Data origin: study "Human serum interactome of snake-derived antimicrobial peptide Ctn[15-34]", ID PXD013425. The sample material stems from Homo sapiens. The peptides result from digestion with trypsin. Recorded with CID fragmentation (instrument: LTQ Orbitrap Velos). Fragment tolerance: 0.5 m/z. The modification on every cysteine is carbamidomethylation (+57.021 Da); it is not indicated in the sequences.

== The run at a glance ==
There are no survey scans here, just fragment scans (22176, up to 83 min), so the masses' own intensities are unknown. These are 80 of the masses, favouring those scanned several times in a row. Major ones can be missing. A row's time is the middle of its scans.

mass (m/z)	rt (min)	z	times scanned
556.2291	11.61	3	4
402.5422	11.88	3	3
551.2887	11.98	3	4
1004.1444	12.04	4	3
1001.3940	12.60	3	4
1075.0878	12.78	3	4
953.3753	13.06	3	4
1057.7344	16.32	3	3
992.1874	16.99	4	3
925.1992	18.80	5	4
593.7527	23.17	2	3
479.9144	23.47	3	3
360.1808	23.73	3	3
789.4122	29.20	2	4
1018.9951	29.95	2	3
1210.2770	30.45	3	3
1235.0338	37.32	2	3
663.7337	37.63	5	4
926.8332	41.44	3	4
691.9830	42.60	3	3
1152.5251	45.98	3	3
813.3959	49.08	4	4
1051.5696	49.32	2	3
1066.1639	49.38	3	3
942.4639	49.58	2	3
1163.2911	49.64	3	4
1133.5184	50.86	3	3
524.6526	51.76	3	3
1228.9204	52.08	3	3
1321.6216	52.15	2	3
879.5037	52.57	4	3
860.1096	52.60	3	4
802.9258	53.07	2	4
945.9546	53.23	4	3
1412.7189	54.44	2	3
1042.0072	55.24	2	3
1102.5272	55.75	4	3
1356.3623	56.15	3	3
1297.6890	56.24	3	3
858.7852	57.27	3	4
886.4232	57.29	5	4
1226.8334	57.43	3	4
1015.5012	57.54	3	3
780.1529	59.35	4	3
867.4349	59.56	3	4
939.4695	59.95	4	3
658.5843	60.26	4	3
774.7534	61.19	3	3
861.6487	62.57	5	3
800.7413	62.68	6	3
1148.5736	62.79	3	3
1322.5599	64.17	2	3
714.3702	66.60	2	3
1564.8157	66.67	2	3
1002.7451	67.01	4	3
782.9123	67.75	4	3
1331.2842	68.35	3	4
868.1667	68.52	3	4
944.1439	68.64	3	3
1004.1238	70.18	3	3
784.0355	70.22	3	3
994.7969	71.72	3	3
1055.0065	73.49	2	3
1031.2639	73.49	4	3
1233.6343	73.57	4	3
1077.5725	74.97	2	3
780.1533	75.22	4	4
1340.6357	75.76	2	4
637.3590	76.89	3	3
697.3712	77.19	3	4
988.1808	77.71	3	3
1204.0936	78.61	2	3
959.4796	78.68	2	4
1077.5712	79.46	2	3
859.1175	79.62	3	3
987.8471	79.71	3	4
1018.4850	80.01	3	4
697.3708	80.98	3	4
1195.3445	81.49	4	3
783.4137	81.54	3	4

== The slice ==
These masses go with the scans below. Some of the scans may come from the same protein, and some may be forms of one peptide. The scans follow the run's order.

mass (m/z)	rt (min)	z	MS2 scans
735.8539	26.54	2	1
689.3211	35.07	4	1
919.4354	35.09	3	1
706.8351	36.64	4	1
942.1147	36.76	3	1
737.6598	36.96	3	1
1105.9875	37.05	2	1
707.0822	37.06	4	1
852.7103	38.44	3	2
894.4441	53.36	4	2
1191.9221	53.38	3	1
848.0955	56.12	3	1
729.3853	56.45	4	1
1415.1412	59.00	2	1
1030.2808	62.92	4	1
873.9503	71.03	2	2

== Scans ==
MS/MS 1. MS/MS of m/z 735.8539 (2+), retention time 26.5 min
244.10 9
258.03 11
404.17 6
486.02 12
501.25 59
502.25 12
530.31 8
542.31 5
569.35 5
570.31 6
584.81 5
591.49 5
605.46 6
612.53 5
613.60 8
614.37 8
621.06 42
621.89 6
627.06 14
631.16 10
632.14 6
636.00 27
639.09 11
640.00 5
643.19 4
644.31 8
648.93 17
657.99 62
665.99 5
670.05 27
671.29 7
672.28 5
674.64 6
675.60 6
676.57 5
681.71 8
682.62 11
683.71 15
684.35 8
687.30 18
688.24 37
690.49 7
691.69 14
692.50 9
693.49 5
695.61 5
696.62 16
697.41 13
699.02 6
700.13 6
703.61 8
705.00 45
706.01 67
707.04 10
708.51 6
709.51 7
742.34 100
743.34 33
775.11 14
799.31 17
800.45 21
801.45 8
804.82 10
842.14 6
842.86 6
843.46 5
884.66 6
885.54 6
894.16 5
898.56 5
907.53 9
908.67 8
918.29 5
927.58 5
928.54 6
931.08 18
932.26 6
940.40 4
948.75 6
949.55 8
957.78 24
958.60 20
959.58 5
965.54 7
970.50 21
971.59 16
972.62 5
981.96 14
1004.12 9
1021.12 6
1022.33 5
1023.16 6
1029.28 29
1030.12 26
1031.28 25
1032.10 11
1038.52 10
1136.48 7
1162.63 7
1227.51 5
Peptide: LRYHGDPMPCPK (99%)
Protein: Complement C1s subcomponent (C1S, P09871)
Labelled peaks: y2+ 244.10 | y3+ 404.17 | y4+ 501.25 | y9+ 1038.52 | b4+ 570.31 | b6+ 742.34 | b8+ 970.50 | b10+ 1227.51 | a4+ 542.31 | y5-H2O+ or b10++ 614.37 | y4+ isotope 502.25 | b6+ isotope 743.34 | b8+ isotope 971.59

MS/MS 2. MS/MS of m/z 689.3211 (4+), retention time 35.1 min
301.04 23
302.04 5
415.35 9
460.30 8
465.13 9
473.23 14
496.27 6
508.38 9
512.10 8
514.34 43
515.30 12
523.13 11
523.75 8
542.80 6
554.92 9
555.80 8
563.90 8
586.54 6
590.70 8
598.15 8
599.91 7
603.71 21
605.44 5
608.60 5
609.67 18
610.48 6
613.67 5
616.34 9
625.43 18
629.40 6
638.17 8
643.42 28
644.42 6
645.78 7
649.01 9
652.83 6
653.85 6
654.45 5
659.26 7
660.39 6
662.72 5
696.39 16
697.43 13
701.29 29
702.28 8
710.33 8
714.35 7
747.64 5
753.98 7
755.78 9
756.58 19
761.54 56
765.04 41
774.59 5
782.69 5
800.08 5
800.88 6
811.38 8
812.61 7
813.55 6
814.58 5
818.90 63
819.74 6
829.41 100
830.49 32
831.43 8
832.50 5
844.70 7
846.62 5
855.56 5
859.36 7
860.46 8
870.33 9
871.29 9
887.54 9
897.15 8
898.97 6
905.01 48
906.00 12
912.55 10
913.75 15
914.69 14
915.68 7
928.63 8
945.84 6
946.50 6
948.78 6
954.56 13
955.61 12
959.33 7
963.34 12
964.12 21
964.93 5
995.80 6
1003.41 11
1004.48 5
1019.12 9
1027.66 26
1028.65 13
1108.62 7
Peptide: YHGDPMPCPKEDTPNSVWEPAKAK (99%)
Protein: Complement C1s subcomponent (C1S, P09871)
Labelled peaks: y5+ 514.34 | y6+ 643.42 | y7+ 829.41 | y7++ 415.35 | y8+ 928.63 | y9++ 508.38 | y16++ 898.97 | y18++ 1027.66 | y20+++ 761.54 | y22+++ 818.90 | b4+ 473.23 | b6+ 701.29 | b12++ 714.35 | b13++ 765.04 | b17++ 963.34 | b16-H2O++ 905.01 | b17-H2O++ 954.56 | b15++ or b23+++ 870.33 | y5+ isotope 515.30 | y6+ isotope 644.42 | b6+ isotope 702.28 | y7+ isotope 830.49

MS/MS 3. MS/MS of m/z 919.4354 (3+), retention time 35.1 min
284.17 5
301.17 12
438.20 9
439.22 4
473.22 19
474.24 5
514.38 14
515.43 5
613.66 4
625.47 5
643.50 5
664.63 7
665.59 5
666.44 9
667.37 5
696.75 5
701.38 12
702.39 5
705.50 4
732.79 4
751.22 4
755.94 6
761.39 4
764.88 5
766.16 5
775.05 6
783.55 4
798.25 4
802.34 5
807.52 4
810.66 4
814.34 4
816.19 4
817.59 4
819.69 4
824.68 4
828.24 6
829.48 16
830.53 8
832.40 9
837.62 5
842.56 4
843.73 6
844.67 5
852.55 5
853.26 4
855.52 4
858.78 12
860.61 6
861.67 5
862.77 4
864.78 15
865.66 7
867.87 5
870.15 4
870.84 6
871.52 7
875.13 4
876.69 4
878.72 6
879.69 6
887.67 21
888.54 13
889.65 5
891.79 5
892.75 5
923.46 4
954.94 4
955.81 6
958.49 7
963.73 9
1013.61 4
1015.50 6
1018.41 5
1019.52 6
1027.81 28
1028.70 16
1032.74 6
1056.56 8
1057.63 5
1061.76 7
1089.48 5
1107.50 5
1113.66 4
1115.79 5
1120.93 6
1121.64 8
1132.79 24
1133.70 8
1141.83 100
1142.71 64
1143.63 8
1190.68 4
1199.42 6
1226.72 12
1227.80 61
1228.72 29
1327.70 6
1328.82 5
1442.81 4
Peptide: YHGDPMPCPKEDTPNSVWEPAKAK picked at isotope +2 (99%)
Protein: Complement C1s subcomponent (C1S, P09871)
Labelled peaks: y5+ 514.38 | y6+ 643.50 | y7+ 829.48 | y9+ 1015.50 | y11+ 1226.72 | y12+ 1327.70 | y13+ 1442.81 | y18++ 1027.81 | y20++ 1141.83 | y22++ 1227.80 | y23+++ 864.78 | b2+ 301.17 | b4+ 473.22 | b6+ 701.38 | b8+ 958.49 | b13++ 764.88 | b17++ 963.73 | b18++ 1056.56 | y20-H2O++ 1132.79 | y23-H2O+++ or y23-NH3+++ 858.78 | b4+ isotope 474.24 | y5+ isotope 515.43 | b6+ isotope 702.39 | y7+ isotope 830.53 | y12+ isotope 1328.82

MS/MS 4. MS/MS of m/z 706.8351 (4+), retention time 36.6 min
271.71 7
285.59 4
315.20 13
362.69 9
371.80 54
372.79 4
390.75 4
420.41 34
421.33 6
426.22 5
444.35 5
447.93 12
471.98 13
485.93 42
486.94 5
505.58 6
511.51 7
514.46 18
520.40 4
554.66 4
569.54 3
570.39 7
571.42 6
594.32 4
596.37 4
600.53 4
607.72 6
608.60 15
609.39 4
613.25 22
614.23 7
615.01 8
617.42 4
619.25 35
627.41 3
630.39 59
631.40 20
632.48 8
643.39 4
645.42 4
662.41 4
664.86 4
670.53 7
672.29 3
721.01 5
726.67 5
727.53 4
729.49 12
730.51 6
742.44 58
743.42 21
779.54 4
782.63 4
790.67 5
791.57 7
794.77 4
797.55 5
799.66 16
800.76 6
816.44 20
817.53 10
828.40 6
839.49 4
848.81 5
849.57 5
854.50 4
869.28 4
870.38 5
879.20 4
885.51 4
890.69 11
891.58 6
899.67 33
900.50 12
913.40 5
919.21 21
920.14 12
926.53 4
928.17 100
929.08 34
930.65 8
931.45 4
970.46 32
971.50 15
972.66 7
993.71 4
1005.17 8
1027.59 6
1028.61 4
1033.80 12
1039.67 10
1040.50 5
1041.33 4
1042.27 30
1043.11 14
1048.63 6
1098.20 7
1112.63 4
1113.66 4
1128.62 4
Against scan 1, the neutral mass is about 1353.62 Da heavier. Shared peaks include scan 1's b4+, b6+ and b8+.
Peptide: LRYHGDPMPCPKEDTPNSVWEPAK (99%)
Protein: Complement C1s subcomponent (C1S, P09871)
Labelled peaks: y3+ 315.20 | y4+ 444.35 | y5+ 630.39 | y6+ 729.49 | y7+ 816.44 | y8+ 930.65 | y9+ 1027.59 | y9++ 514.46 | y10+ 1128.62 | y14++ 799.66 | y16++ 928.17 | y16+++ 619.25 | y18++ 1042.27 | b4+ 570.39 | b5+ 627.41 | b6+ 742.44 | b6++ 371.80 | b7+ 839.49 | b7++ 420.41 | b8+ 970.46 | b8++ 485.93 | b15++ 899.67 | y4-H2O+ 426.22 | y16-H2O++ 919.21 | b18-H2O++ 1039.67 | y5+ isotope 631.40 | y6+ isotope 730.51 | b6+ isotope 743.42 | y7+ isotope 817.53 | y8+ isotope 931.45 | b8+ isotope 971.50 | y9+ isotope 1028.61

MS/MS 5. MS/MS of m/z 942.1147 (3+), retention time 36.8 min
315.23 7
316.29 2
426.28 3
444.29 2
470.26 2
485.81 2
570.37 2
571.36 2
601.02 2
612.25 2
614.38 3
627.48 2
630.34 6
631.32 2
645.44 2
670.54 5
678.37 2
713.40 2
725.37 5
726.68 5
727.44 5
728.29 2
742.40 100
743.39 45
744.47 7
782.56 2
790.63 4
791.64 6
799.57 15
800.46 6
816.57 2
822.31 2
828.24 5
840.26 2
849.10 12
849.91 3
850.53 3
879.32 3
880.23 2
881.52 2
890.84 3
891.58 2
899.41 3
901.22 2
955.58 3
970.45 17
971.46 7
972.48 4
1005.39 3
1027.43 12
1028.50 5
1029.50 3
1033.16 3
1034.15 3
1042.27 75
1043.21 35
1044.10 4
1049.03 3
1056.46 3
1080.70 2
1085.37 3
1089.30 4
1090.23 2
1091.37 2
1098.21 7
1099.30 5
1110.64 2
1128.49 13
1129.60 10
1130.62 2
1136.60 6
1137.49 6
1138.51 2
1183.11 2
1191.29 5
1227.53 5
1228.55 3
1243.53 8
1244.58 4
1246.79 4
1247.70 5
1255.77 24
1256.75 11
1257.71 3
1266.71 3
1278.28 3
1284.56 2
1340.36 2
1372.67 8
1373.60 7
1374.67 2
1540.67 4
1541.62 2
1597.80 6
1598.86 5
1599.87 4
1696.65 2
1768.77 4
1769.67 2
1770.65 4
The same neutral mass as scan 4, at another charge and at about the same time. Recurring here: that scan's b15++, y3+, y4+, y5+, y7+, y9+, y14++ and y18++.
Peptide: LRYHGDPMPCPKEDTPNSVWEPAK (99%)
Protein: Complement C1s subcomponent (C1S, P09871)
Labelled peaks: y3+ 315.23 | y4+ 444.29 | y5+ 630.34 | y7+ 816.57 | y9+ 1027.43 | y11+ 1243.53 | y12+ 1372.67 | y14+ 1597.80 | y14++ 799.57 | y18++ 1042.27 | y22++ 1278.28 | b4+ 570.37 | b5+ 627.48 | b6+ 742.40 | b8+ 970.45 | b8++ 485.81 | b10+ 1227.53 | b10++ 614.38 | b14++ 849.10 | b15++ 899.41 | b19++ 1098.21 | b21++ 1255.77 | y4-H2O+ 426.28 | b6-NH3+ 725.37 | y10+ or y20++ 1128.49 | y5+ isotope 631.32 | b6+ isotope 743.39 | b8+ isotope 971.46 | y9+ isotope 1028.50 | b10+ isotope 1228.55 | y11+ isotope 1244.58 | y12+ isotope 1373.60 | y14+ isotope 1598.86

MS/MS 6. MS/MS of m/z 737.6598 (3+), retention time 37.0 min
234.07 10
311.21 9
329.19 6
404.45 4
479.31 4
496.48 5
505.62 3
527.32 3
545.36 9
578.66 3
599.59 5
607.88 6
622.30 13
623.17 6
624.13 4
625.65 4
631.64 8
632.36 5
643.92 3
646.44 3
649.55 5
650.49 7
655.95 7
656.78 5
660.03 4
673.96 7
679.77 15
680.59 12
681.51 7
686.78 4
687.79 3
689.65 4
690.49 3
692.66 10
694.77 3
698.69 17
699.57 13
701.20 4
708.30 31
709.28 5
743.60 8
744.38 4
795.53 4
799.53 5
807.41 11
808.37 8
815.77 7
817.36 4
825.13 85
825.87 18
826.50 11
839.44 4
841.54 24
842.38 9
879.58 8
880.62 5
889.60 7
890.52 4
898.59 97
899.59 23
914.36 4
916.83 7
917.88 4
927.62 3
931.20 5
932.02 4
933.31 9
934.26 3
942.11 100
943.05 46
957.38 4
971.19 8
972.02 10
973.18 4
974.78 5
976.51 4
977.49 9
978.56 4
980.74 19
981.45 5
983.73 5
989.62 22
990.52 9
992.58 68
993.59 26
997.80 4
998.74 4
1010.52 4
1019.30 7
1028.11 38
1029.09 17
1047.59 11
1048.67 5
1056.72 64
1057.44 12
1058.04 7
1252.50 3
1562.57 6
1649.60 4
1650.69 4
Peptide: VGATSFYSTCQSN[Deamidated]GKWSN[Deamidated]SK (75%) / VGATSFYSTCQ[Deamidated]SNGKWSN[Deamidated]SK (15%)
Protein: Complement C1s subcomponent (C1S, P09871)
Labelled peaks for the first candidate: y2+ 234.07 | y5+ 622.30 | y7+ 807.41 | y11++ 649.55 | y13++ 743.60 | y14++ 825.13 | y15++ 898.59 | y16++ 942.11 | y17++ 992.58 | y18++ 1028.11 | y19++ 1056.72 | b4+ 329.19 | b9+ 914.36 | b18++ 989.62 | y19-H2O++ 1047.59 | b4-H2O+ 311.21 | b6-H2O+ 545.36 | b7-H2O+ 708.30 | y16-H2O++ or y16-NH3++ 933.31 | y5+ isotope 623.17 | b7-H2O+ isotope 709.28

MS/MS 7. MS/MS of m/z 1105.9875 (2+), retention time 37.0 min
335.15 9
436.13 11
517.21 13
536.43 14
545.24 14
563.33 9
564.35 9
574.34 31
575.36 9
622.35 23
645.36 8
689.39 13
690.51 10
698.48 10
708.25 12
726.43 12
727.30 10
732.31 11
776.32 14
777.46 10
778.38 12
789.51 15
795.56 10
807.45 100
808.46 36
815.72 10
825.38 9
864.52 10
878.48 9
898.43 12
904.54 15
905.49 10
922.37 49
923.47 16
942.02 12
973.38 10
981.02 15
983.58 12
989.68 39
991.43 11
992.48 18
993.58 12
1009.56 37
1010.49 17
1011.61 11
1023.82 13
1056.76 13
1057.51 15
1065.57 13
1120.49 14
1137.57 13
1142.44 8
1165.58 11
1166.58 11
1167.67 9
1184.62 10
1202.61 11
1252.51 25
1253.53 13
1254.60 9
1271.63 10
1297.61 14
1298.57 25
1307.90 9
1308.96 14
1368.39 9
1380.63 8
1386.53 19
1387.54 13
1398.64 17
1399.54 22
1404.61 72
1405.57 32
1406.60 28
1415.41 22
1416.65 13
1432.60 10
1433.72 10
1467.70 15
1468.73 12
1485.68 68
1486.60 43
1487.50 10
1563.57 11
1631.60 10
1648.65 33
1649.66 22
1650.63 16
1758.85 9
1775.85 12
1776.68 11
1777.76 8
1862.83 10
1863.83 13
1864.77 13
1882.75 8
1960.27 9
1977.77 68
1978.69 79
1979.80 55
Peptide: VGATSFYSTCQSN[Deamidated]GKWSN[Deamidated]SK (99%)
Protein: Complement C1s subcomponent (C1S, P09871)
Labelled peaks: y4+ 436.13 | y5+ 622.35 | y7+ 807.45 | y8+ 922.37 | y9+ 1009.56 | y10+ 1137.57 | y11+ 1297.61 | y12+ 1398.64 | y13+ 1485.68 | y14+ 1648.65 | y15++ 898.43 | y16+ 1882.75 | y16++ 942.02 | y19++ 1056.76 | b6+ 563.33 | b7+ 726.43 | b11+ 1202.61 | b13+ 1404.61 | b16+ 1775.85 | b17+ 1862.83 | b18+ 1977.77 | b18++ 989.68 | y10-NH3+ 1120.49 | y12-H2O+ 1380.63 | y13-H2O+ 1467.70 | b6-H2O+ 545.24 | b11-H2O+ 1184.62 | b12-H2O+ 1271.63 | b13-H2O+ 1386.53 | b16-NH3+ 1758.85 | a7+ 698.48 | y9-NH3+ or y17++ 992.48 | y7+ isotope 808.46 | y8+ isotope 923.47 | y9+ isotope 1010.49 | b13+ isotope 1405.57 | y13-H2O+ isotope 1468.73 | y13+ isotope 1486.60 | y14+ isotope 1649.66 | b16+ isotope 1776.68 | b17+ isotope 1863.83 | b18+ isotope 1978.69

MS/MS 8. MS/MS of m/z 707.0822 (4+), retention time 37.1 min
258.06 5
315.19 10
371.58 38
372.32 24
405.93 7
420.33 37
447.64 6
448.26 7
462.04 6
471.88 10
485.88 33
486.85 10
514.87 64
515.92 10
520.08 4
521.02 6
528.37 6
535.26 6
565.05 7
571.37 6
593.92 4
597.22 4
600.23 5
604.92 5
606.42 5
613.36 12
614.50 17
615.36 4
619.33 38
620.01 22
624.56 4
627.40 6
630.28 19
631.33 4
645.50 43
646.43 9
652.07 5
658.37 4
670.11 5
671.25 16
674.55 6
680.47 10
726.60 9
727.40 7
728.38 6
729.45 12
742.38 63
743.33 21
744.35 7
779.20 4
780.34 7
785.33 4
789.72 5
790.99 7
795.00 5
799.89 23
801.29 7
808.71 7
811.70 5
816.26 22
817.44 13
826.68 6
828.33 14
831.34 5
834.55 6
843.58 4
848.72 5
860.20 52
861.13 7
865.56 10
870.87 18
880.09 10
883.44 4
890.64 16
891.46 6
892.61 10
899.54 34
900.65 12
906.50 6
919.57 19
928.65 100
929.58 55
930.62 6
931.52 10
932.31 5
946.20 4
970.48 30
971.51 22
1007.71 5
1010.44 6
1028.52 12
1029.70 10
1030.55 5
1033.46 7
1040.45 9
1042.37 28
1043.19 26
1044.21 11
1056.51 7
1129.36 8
Relative to scan 5, this peptide measures about 0.98 Da heavier. Shared peaks include scan 5's b8++, b10++, b15++, y3+, y5+, y7+, y14++ and y18++.
Peptide: LRYHGDPMPCPKEDTPN[Deamidated]SVWEPAK (95%)
Protein: Complement C1s subcomponent (C1S, P09871)
Labelled peaks: y3+ 315.19 | y5+ 630.28 | y6+ 729.45 | y7+ 816.26 | y8+ 931.52 | y9+ 1028.52 | y9++ 514.87 | y14++ 799.89 | y15++ 880.09 | y16++ 928.65 | y16+++ 619.33 | y18++ 1042.37 | b5+ 627.40 | b6+ 742.38 | b6++ 371.58 | b7++ 420.33 | b8+ 970.48 | b8++ 485.88 | b10++ 614.50 | b15++ 899.54 | y9-H2O+ 1010.44 | y16-H2O++ 919.57 | b15-H2O++ 890.64 | y5-NH3+ or y16-H2O+++ 613.36 | y5+ isotope 631.33 | b6+ isotope 743.33 | y7+ isotope 817.44 | b8+ isotope 971.51 | y9+ isotope 1029.70

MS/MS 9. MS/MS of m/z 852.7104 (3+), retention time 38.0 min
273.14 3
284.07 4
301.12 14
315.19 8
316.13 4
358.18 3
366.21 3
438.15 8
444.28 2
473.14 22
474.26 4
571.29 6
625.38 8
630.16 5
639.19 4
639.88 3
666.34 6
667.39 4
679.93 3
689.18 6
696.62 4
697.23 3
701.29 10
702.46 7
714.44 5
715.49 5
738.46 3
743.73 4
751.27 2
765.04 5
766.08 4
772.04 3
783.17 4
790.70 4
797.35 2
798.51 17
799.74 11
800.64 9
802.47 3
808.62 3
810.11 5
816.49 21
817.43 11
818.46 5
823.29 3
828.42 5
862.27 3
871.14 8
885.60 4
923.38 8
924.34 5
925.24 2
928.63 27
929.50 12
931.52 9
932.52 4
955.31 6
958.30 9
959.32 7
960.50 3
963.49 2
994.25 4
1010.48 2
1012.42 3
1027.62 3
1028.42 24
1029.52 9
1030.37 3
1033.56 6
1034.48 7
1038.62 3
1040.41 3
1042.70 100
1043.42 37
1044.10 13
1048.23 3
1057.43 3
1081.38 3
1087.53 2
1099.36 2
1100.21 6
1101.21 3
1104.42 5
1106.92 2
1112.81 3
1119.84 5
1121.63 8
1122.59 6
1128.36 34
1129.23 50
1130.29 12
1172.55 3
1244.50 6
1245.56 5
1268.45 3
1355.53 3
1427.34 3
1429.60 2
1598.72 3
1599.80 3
Against scan 8, this peptide measures about 269.19 Da lighter. Recurring here: scan 8's y3+, y7+, y8+, y9+, y16++ and y18++. Shifted by that mass: scan 8's b5+ to 358.18 (b3+ here), b6+ to 473.14 (b4+ here), b8+ to 701.29 (b6+ here).
Peptide: YHGDPMPCPKEDTPN[Deamidated]SVWEPAK (98%)
Protein: Complement C1s subcomponent (C1S, P09871)
Labelled peaks: y3+ 315.19 | y4+ 444.28 | y7+ 816.49 | y8+ 931.52 | y9+ 1028.42 | y11+ 1244.50 | y14+ 1598.72 | y16++ 928.63 | y18++ 1042.70 | y19++ 1100.21 | y20++ 1128.36 | b2+ 301.12 | b3+ 358.18 | b4+ 473.14 | b6+ 701.29 | b8+ 958.30 | b12++ 714.44 | b19++ 1121.63 | y9-H2O+ 1010.48 | a2+ 273.14 | b4+ isotope 474.26 | y7+ isotope 817.43 | y8+ isotope 932.52 | y9+ isotope 1029.52 | y11+ isotope 1245.56 | y14+ isotope 1599.80

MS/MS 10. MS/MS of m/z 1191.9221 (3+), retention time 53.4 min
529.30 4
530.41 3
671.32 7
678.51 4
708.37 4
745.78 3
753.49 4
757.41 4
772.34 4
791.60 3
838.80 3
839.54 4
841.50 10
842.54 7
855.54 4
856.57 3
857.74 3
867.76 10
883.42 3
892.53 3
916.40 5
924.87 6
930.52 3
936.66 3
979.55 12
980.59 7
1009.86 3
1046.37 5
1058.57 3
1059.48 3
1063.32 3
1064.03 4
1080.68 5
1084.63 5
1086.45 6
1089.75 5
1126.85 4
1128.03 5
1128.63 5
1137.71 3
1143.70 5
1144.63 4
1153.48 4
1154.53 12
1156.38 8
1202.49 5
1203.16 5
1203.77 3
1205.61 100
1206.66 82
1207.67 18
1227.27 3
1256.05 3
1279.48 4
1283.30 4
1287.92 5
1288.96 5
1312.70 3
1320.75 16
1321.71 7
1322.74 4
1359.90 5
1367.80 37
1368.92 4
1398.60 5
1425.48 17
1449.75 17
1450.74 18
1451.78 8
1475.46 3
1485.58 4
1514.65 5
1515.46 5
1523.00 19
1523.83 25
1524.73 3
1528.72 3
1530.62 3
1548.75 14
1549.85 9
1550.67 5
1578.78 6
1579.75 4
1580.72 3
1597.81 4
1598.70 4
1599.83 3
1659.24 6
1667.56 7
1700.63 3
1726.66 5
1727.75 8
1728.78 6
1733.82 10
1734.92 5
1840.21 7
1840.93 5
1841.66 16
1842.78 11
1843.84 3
Peptide: LKCQPVDCGIPESIENGKVEDPESTLFGSVIR (99%)
Protein: Complement C1s subcomponent (C1S, P09871)
Labelled peaks: y6+ 678.51 | y7+ 791.60 | y8+ 892.53 | y9+ 979.55 | y11+ 1205.61 | y12+ 1320.75 | y13+ 1449.75 | y14+ 1548.75 | y16+ 1733.82 | y16++ 867.76 | y28++ 1523.00 | b7+ 841.50 | b14+ 1597.81 | b16+ 1840.93 | b6-H2O+ 708.37 | b10-NH3+ or y31+++ 1154.53 | y9+ isotope 980.59 | y11+ isotope 1206.66 | y12+ isotope 1321.71 | y13+ isotope 1450.74 | y14+ isotope 1549.85 | b14+ isotope 1598.70 | y16+ isotope 1734.92

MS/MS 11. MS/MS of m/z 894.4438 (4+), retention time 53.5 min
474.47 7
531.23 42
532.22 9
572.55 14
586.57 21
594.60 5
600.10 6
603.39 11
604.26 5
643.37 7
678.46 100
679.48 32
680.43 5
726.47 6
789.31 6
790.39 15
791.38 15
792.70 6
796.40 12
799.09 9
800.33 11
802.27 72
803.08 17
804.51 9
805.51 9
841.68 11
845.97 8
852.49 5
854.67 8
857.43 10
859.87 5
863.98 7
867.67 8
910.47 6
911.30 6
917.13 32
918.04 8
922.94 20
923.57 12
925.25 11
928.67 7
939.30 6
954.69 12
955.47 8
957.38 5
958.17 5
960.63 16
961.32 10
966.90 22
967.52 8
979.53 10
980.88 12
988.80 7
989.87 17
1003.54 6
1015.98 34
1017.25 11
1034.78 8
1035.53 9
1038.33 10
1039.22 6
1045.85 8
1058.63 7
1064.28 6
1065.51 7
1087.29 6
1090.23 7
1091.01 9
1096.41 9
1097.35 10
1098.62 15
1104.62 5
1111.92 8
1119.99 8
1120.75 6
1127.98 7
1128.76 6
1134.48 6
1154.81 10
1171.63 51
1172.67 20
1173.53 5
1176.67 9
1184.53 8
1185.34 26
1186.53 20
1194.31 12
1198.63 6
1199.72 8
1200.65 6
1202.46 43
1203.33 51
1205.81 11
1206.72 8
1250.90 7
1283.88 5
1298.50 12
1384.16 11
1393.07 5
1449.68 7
Against scan 10, the neutral mass is about 1.00 Da heavier. The peaks in common include scan 10's y6+, y7+, y9+, y11+, y13+ and y16++.
Peptide: LKCQPVDCGIPESIEN[Deamidated]GKVEDPESTLFGSVIR (90%)
Protein: Complement C1s subcomponent (C1S, P09871)
Labelled peaks: y4+ 474.47 | y5+ 531.23 | y6+ 678.46 | y7+ 791.38 | y9+ 979.53 | y11+ 1205.81 | y11++ 603.39 | y13+ 1449.68 | y16++ 867.67 | y17++ 925.25 | y18++ 989.87 | y22++ 1202.46 | y22+++ 802.27 | y28+++ 1015.98 | b6+ 726.47 | b10+ 1171.63 | b10++ 586.57 | b23++ 1298.50 | b28+++ 1034.78 | b21-H2O++ 1176.67 | y5+ isotope 532.22 | y6+ isotope 679.48 | b10+ isotope 1172.67 | y11+ isotope 1206.72

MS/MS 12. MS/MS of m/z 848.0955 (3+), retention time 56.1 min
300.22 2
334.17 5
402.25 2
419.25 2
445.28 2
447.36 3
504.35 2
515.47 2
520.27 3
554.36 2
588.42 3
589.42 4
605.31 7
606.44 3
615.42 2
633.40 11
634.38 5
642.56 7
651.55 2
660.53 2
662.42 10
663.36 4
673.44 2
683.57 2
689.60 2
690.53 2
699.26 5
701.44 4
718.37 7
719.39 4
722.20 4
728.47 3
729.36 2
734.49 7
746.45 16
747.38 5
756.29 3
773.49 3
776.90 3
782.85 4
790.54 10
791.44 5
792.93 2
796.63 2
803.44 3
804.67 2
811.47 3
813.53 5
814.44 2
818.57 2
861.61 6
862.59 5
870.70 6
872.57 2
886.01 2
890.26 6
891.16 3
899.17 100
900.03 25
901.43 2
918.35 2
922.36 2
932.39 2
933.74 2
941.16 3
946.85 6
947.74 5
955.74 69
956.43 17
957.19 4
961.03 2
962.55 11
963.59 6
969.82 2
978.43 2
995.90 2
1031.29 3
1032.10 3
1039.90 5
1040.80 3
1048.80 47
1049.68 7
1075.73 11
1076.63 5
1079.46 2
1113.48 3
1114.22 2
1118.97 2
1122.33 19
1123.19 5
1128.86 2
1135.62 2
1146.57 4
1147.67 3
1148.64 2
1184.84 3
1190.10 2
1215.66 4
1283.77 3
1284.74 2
Peptide: LGEFWLGNDNIHALTAQGTSELR (99%)
Protein: Ficolin-2 (FCN2, Q15485)
Labelled peaks: y4+ 504.35 | y6+ 662.42 | y7+ 790.54 | y9+ 962.55 | y10+ 1075.73 | y12+ 1283.77 | y15++ 813.53 | y17++ 899.17 | y18++ 955.74 | y19++ 1048.80 | y20++ 1122.33 | b3+ 300.22 | b4+ 447.36 | b5+ 633.40 | b6+ 746.45 | b7+ 803.44 | b10+ 1146.57 | b13++ 734.49 | y7-NH3+ 773.49 | b6-H2O+ 728.47 | b5+ isotope 634.38 | y6+ isotope 663.36 | b6+ isotope 747.38 | y7+ isotope 791.44 | y9+ isotope 963.59 | y10+ isotope 1076.63 | b10+ isotope 1147.67 | y12+ isotope 1284.74

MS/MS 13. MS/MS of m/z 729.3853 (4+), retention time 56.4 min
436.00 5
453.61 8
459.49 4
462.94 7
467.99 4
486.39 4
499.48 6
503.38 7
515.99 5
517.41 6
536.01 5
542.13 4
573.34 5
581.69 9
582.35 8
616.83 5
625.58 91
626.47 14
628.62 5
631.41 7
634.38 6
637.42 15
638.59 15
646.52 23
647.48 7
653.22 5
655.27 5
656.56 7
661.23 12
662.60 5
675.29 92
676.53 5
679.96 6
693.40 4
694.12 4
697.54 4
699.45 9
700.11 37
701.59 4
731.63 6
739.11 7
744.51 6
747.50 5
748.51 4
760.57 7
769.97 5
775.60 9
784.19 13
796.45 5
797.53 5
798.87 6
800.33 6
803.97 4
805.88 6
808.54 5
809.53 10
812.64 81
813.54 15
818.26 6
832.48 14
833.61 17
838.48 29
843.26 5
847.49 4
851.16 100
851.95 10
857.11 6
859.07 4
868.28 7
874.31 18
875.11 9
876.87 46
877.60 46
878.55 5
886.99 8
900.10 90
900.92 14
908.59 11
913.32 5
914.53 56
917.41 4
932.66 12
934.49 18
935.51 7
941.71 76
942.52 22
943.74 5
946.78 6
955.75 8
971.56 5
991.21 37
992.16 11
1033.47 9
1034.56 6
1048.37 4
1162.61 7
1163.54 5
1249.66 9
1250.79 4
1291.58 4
Peptide: SSNNPHSPIVEEFQVPYNKLQVIFK (99%)
Protein: Complement C1s subcomponent (C1S, P09871)
Labelled peaks: y5+ 634.38 | y6+ 747.50 | y10+ 1249.66 | y10++ 625.58 | y11++ 675.29 | y13++ 812.64 | y14++ 876.87 | y15++ 941.71 | y16++ 991.21 | y16+++ 661.23 | y21+++ 838.48 | y23+++ 914.53 | b9+ 934.49 | b10+ 1033.47 | b11+ 1162.61 | b11++ 581.69 | b12+ 1291.58 | b12++ 646.52 | b14++ 784.19 | b15++ 833.61 | y15-H2O++ 932.66 | b6+ or b12-H2O++ 637.42 | b9+ isotope 935.51 | b10+ isotope 1034.56 | b11+ isotope 1163.54 | y10+ isotope 1250.79

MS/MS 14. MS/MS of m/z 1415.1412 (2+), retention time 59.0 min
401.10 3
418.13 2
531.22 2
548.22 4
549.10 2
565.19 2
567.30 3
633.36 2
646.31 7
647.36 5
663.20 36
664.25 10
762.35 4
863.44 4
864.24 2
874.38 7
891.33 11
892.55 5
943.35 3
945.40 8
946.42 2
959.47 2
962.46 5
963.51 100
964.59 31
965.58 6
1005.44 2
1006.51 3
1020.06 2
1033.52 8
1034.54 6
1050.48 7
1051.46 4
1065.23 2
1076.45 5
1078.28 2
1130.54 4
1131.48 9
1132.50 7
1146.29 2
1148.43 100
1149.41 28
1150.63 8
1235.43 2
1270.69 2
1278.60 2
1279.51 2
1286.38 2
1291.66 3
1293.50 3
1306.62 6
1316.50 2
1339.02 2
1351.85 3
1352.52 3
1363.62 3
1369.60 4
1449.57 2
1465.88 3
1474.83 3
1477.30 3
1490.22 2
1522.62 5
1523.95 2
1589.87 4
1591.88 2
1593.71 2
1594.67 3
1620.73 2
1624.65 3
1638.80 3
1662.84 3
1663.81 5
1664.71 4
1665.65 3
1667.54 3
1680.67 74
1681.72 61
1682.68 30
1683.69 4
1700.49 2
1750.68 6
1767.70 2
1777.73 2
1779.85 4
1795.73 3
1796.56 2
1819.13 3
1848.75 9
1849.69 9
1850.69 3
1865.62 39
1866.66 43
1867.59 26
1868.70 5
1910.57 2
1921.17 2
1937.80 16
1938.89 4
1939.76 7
Peptide: REDFDVEAADSAGNCLDSLVFVAGDR picked at isotope +1 (85%)
Protein: Complement C1s subcomponent (C1S, P09871)
Labelled peaks: y4+ 418.13 | y6+ 664.25 | y9+ 963.51 | y14+ 1522.62 | y15+ 1593.71 | y16+ 1680.67 | y17+ 1795.73 | y19+ 1937.80 | b4+ 548.22 | b5+ 663.20 | b6+ 762.35 | b7+ 891.33 | b8+ 962.46 | b10+ 1148.43 | b11+ 1235.43 | b12+ 1306.62 | b13+ 1363.62 | b16+ 1750.68 | b17+ 1865.62 | y17-H2O+ 1777.73 | b4-NH3+ 531.22 | b7-NH3+ 874.38 | b10-H2O+ 1130.54 | b10-NH3+ 1131.48 | a9+ 1005.44 | a14+ 1449.57 | b8-NH3+ or y9-H2O+ 945.40 | y18-H2O+ or b17-NH3+ 1848.75 | y9+ isotope 964.59 | b10-NH3+ isotope 1132.50 | b10+ isotope 1149.41 | y15+ isotope 1594.67 | y16+ isotope 1681.72 | y17+ isotope 1796.56 | y19+ isotope 1938.89

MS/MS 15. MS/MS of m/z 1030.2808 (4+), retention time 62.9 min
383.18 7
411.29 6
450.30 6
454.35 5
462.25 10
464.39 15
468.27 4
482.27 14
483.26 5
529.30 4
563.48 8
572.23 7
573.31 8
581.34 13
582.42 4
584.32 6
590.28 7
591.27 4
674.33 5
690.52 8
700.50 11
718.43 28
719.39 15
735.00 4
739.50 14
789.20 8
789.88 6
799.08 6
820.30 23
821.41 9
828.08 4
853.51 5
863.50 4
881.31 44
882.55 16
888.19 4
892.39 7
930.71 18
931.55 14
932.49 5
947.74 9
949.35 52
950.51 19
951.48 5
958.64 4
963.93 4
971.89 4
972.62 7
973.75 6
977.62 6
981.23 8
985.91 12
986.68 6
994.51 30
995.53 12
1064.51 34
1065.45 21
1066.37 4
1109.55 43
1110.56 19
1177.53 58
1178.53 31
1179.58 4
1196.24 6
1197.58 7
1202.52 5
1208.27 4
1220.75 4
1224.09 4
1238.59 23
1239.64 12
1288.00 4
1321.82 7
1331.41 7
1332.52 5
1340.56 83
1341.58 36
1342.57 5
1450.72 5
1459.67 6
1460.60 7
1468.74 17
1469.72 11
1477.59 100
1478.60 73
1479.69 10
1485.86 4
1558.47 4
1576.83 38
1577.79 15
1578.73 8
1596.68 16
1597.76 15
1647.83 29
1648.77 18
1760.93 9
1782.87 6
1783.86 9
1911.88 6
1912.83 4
Peptide: none found

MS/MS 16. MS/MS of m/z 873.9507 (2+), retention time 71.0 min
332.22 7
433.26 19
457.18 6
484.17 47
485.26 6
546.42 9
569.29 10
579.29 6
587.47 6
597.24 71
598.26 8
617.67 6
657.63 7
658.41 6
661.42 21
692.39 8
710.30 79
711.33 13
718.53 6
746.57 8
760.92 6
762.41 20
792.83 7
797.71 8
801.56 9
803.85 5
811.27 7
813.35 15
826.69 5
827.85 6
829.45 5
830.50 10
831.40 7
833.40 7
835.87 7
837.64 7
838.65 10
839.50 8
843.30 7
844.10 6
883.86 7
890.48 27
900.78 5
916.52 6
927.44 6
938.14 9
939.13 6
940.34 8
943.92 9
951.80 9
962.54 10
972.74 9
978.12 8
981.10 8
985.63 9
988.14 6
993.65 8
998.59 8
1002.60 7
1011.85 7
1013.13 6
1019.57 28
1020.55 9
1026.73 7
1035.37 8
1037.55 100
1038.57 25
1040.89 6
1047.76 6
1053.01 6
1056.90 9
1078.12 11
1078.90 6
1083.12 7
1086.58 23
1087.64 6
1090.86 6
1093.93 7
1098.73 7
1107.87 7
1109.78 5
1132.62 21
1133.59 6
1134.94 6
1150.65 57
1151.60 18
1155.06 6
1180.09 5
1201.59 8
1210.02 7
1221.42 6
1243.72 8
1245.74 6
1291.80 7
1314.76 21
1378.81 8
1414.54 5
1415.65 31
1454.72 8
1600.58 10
Peptide: SN[Ammonia-loss]ALDIIFQTDLTGQK (70%)
Protein: Complement C1s subcomponent (C1S, P09871), if the peptide is right
Labelled peaks: y3+ 332.22 | y4+ 433.26 | y5+ 546.42 | y6+ 661.42 | y7+ 762.41 | y8+ 890.48 | y9+ 1037.55 | y10+ 1150.65 | y12+ 1378.81 | y13++ 746.57 | y15++ 830.50 | b5+ 484.17 | b6+ 597.24 | b7+ 710.30 | b9+ 985.63 | b10+ 1086.58 | b11+ 1201.59 | b12+ 1314.76 | b13+ 1415.65 | y9-H2O+ 1019.57 | y10-H2O+ 1132.62 | y11-H2O+ 1245.74 | b6-H2O+ 579.29 | b7-H2O+ 692.39 | b14-H2O+ 1454.72 | a6+ 569.29 | a8+ 829.45 | b5+ isotope 485.26 | b6+ isotope 598.26 | b7+ isotope 711.33 | y9+ isotope 1038.57 | b10+ isotope 1087.64 | y10+ isotope 1151.60

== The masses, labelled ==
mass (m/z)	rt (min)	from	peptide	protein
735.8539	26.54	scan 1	LRYHGDPMPCPK	C1S
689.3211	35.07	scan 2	YHGDPMPCPKEDTPNSVWEPAKAK	C1S
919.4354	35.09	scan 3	YHGDPMPCPKEDTPNSVWEPAKAK picked at isotope +2	C1S
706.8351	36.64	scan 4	LRYHGDPMPCPKEDTPNSVWEPAK	C1S
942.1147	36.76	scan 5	LRYHGDPMPCPKEDTPNSVWEPAK	C1S
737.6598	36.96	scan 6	VGATSFYSTCQSN[Deamidated]GKWSN[Deamidated]SK (site uncertain)	C1S
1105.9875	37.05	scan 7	VGATSFYSTCQSN[Deamidated]GKWSN[Deamidated]SK	C1S
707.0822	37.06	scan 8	LRYHGDPMPCPKEDTPN[Deamidated]SVWEPAK	C1S
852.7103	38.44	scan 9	YHGDPMPCPKEDTPN[Deamidated]SVWEPAK	C1S
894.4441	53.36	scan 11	LKCQPVDCGIPESIEN[Deamidated]GKVEDPESTLFGSVIR	C1S
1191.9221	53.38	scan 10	LKCQPVDCGIPESIENGKVEDPESTLFGSVIR	C1S
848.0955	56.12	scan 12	LGEFWLGNDNIHALTAQGTSELR	FCN2
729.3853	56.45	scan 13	SSNNPHSPIVEEFQVPYNKLQVIFK	C1S
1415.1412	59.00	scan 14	REDFDVEAADSAGNCLDSLVFVAGDR picked at isotope +1	C1S
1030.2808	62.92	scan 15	unassigned	-
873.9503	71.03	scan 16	SN[Ammonia-loss]ALDIIFQTDLTGQK (uncertain)	C1S, if the peptide is right

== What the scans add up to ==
- Scans 1, 2, 3, 4, 5, 6, 7, 8, 9, 10, 11, 13 and 14: 8 peptides of Complement C1s subcomponent (C1S, P09871). These scans cover residues 87-111, 220-245, 285-310 and 332-383 of its 688 residues. Scan 16 may belong here too.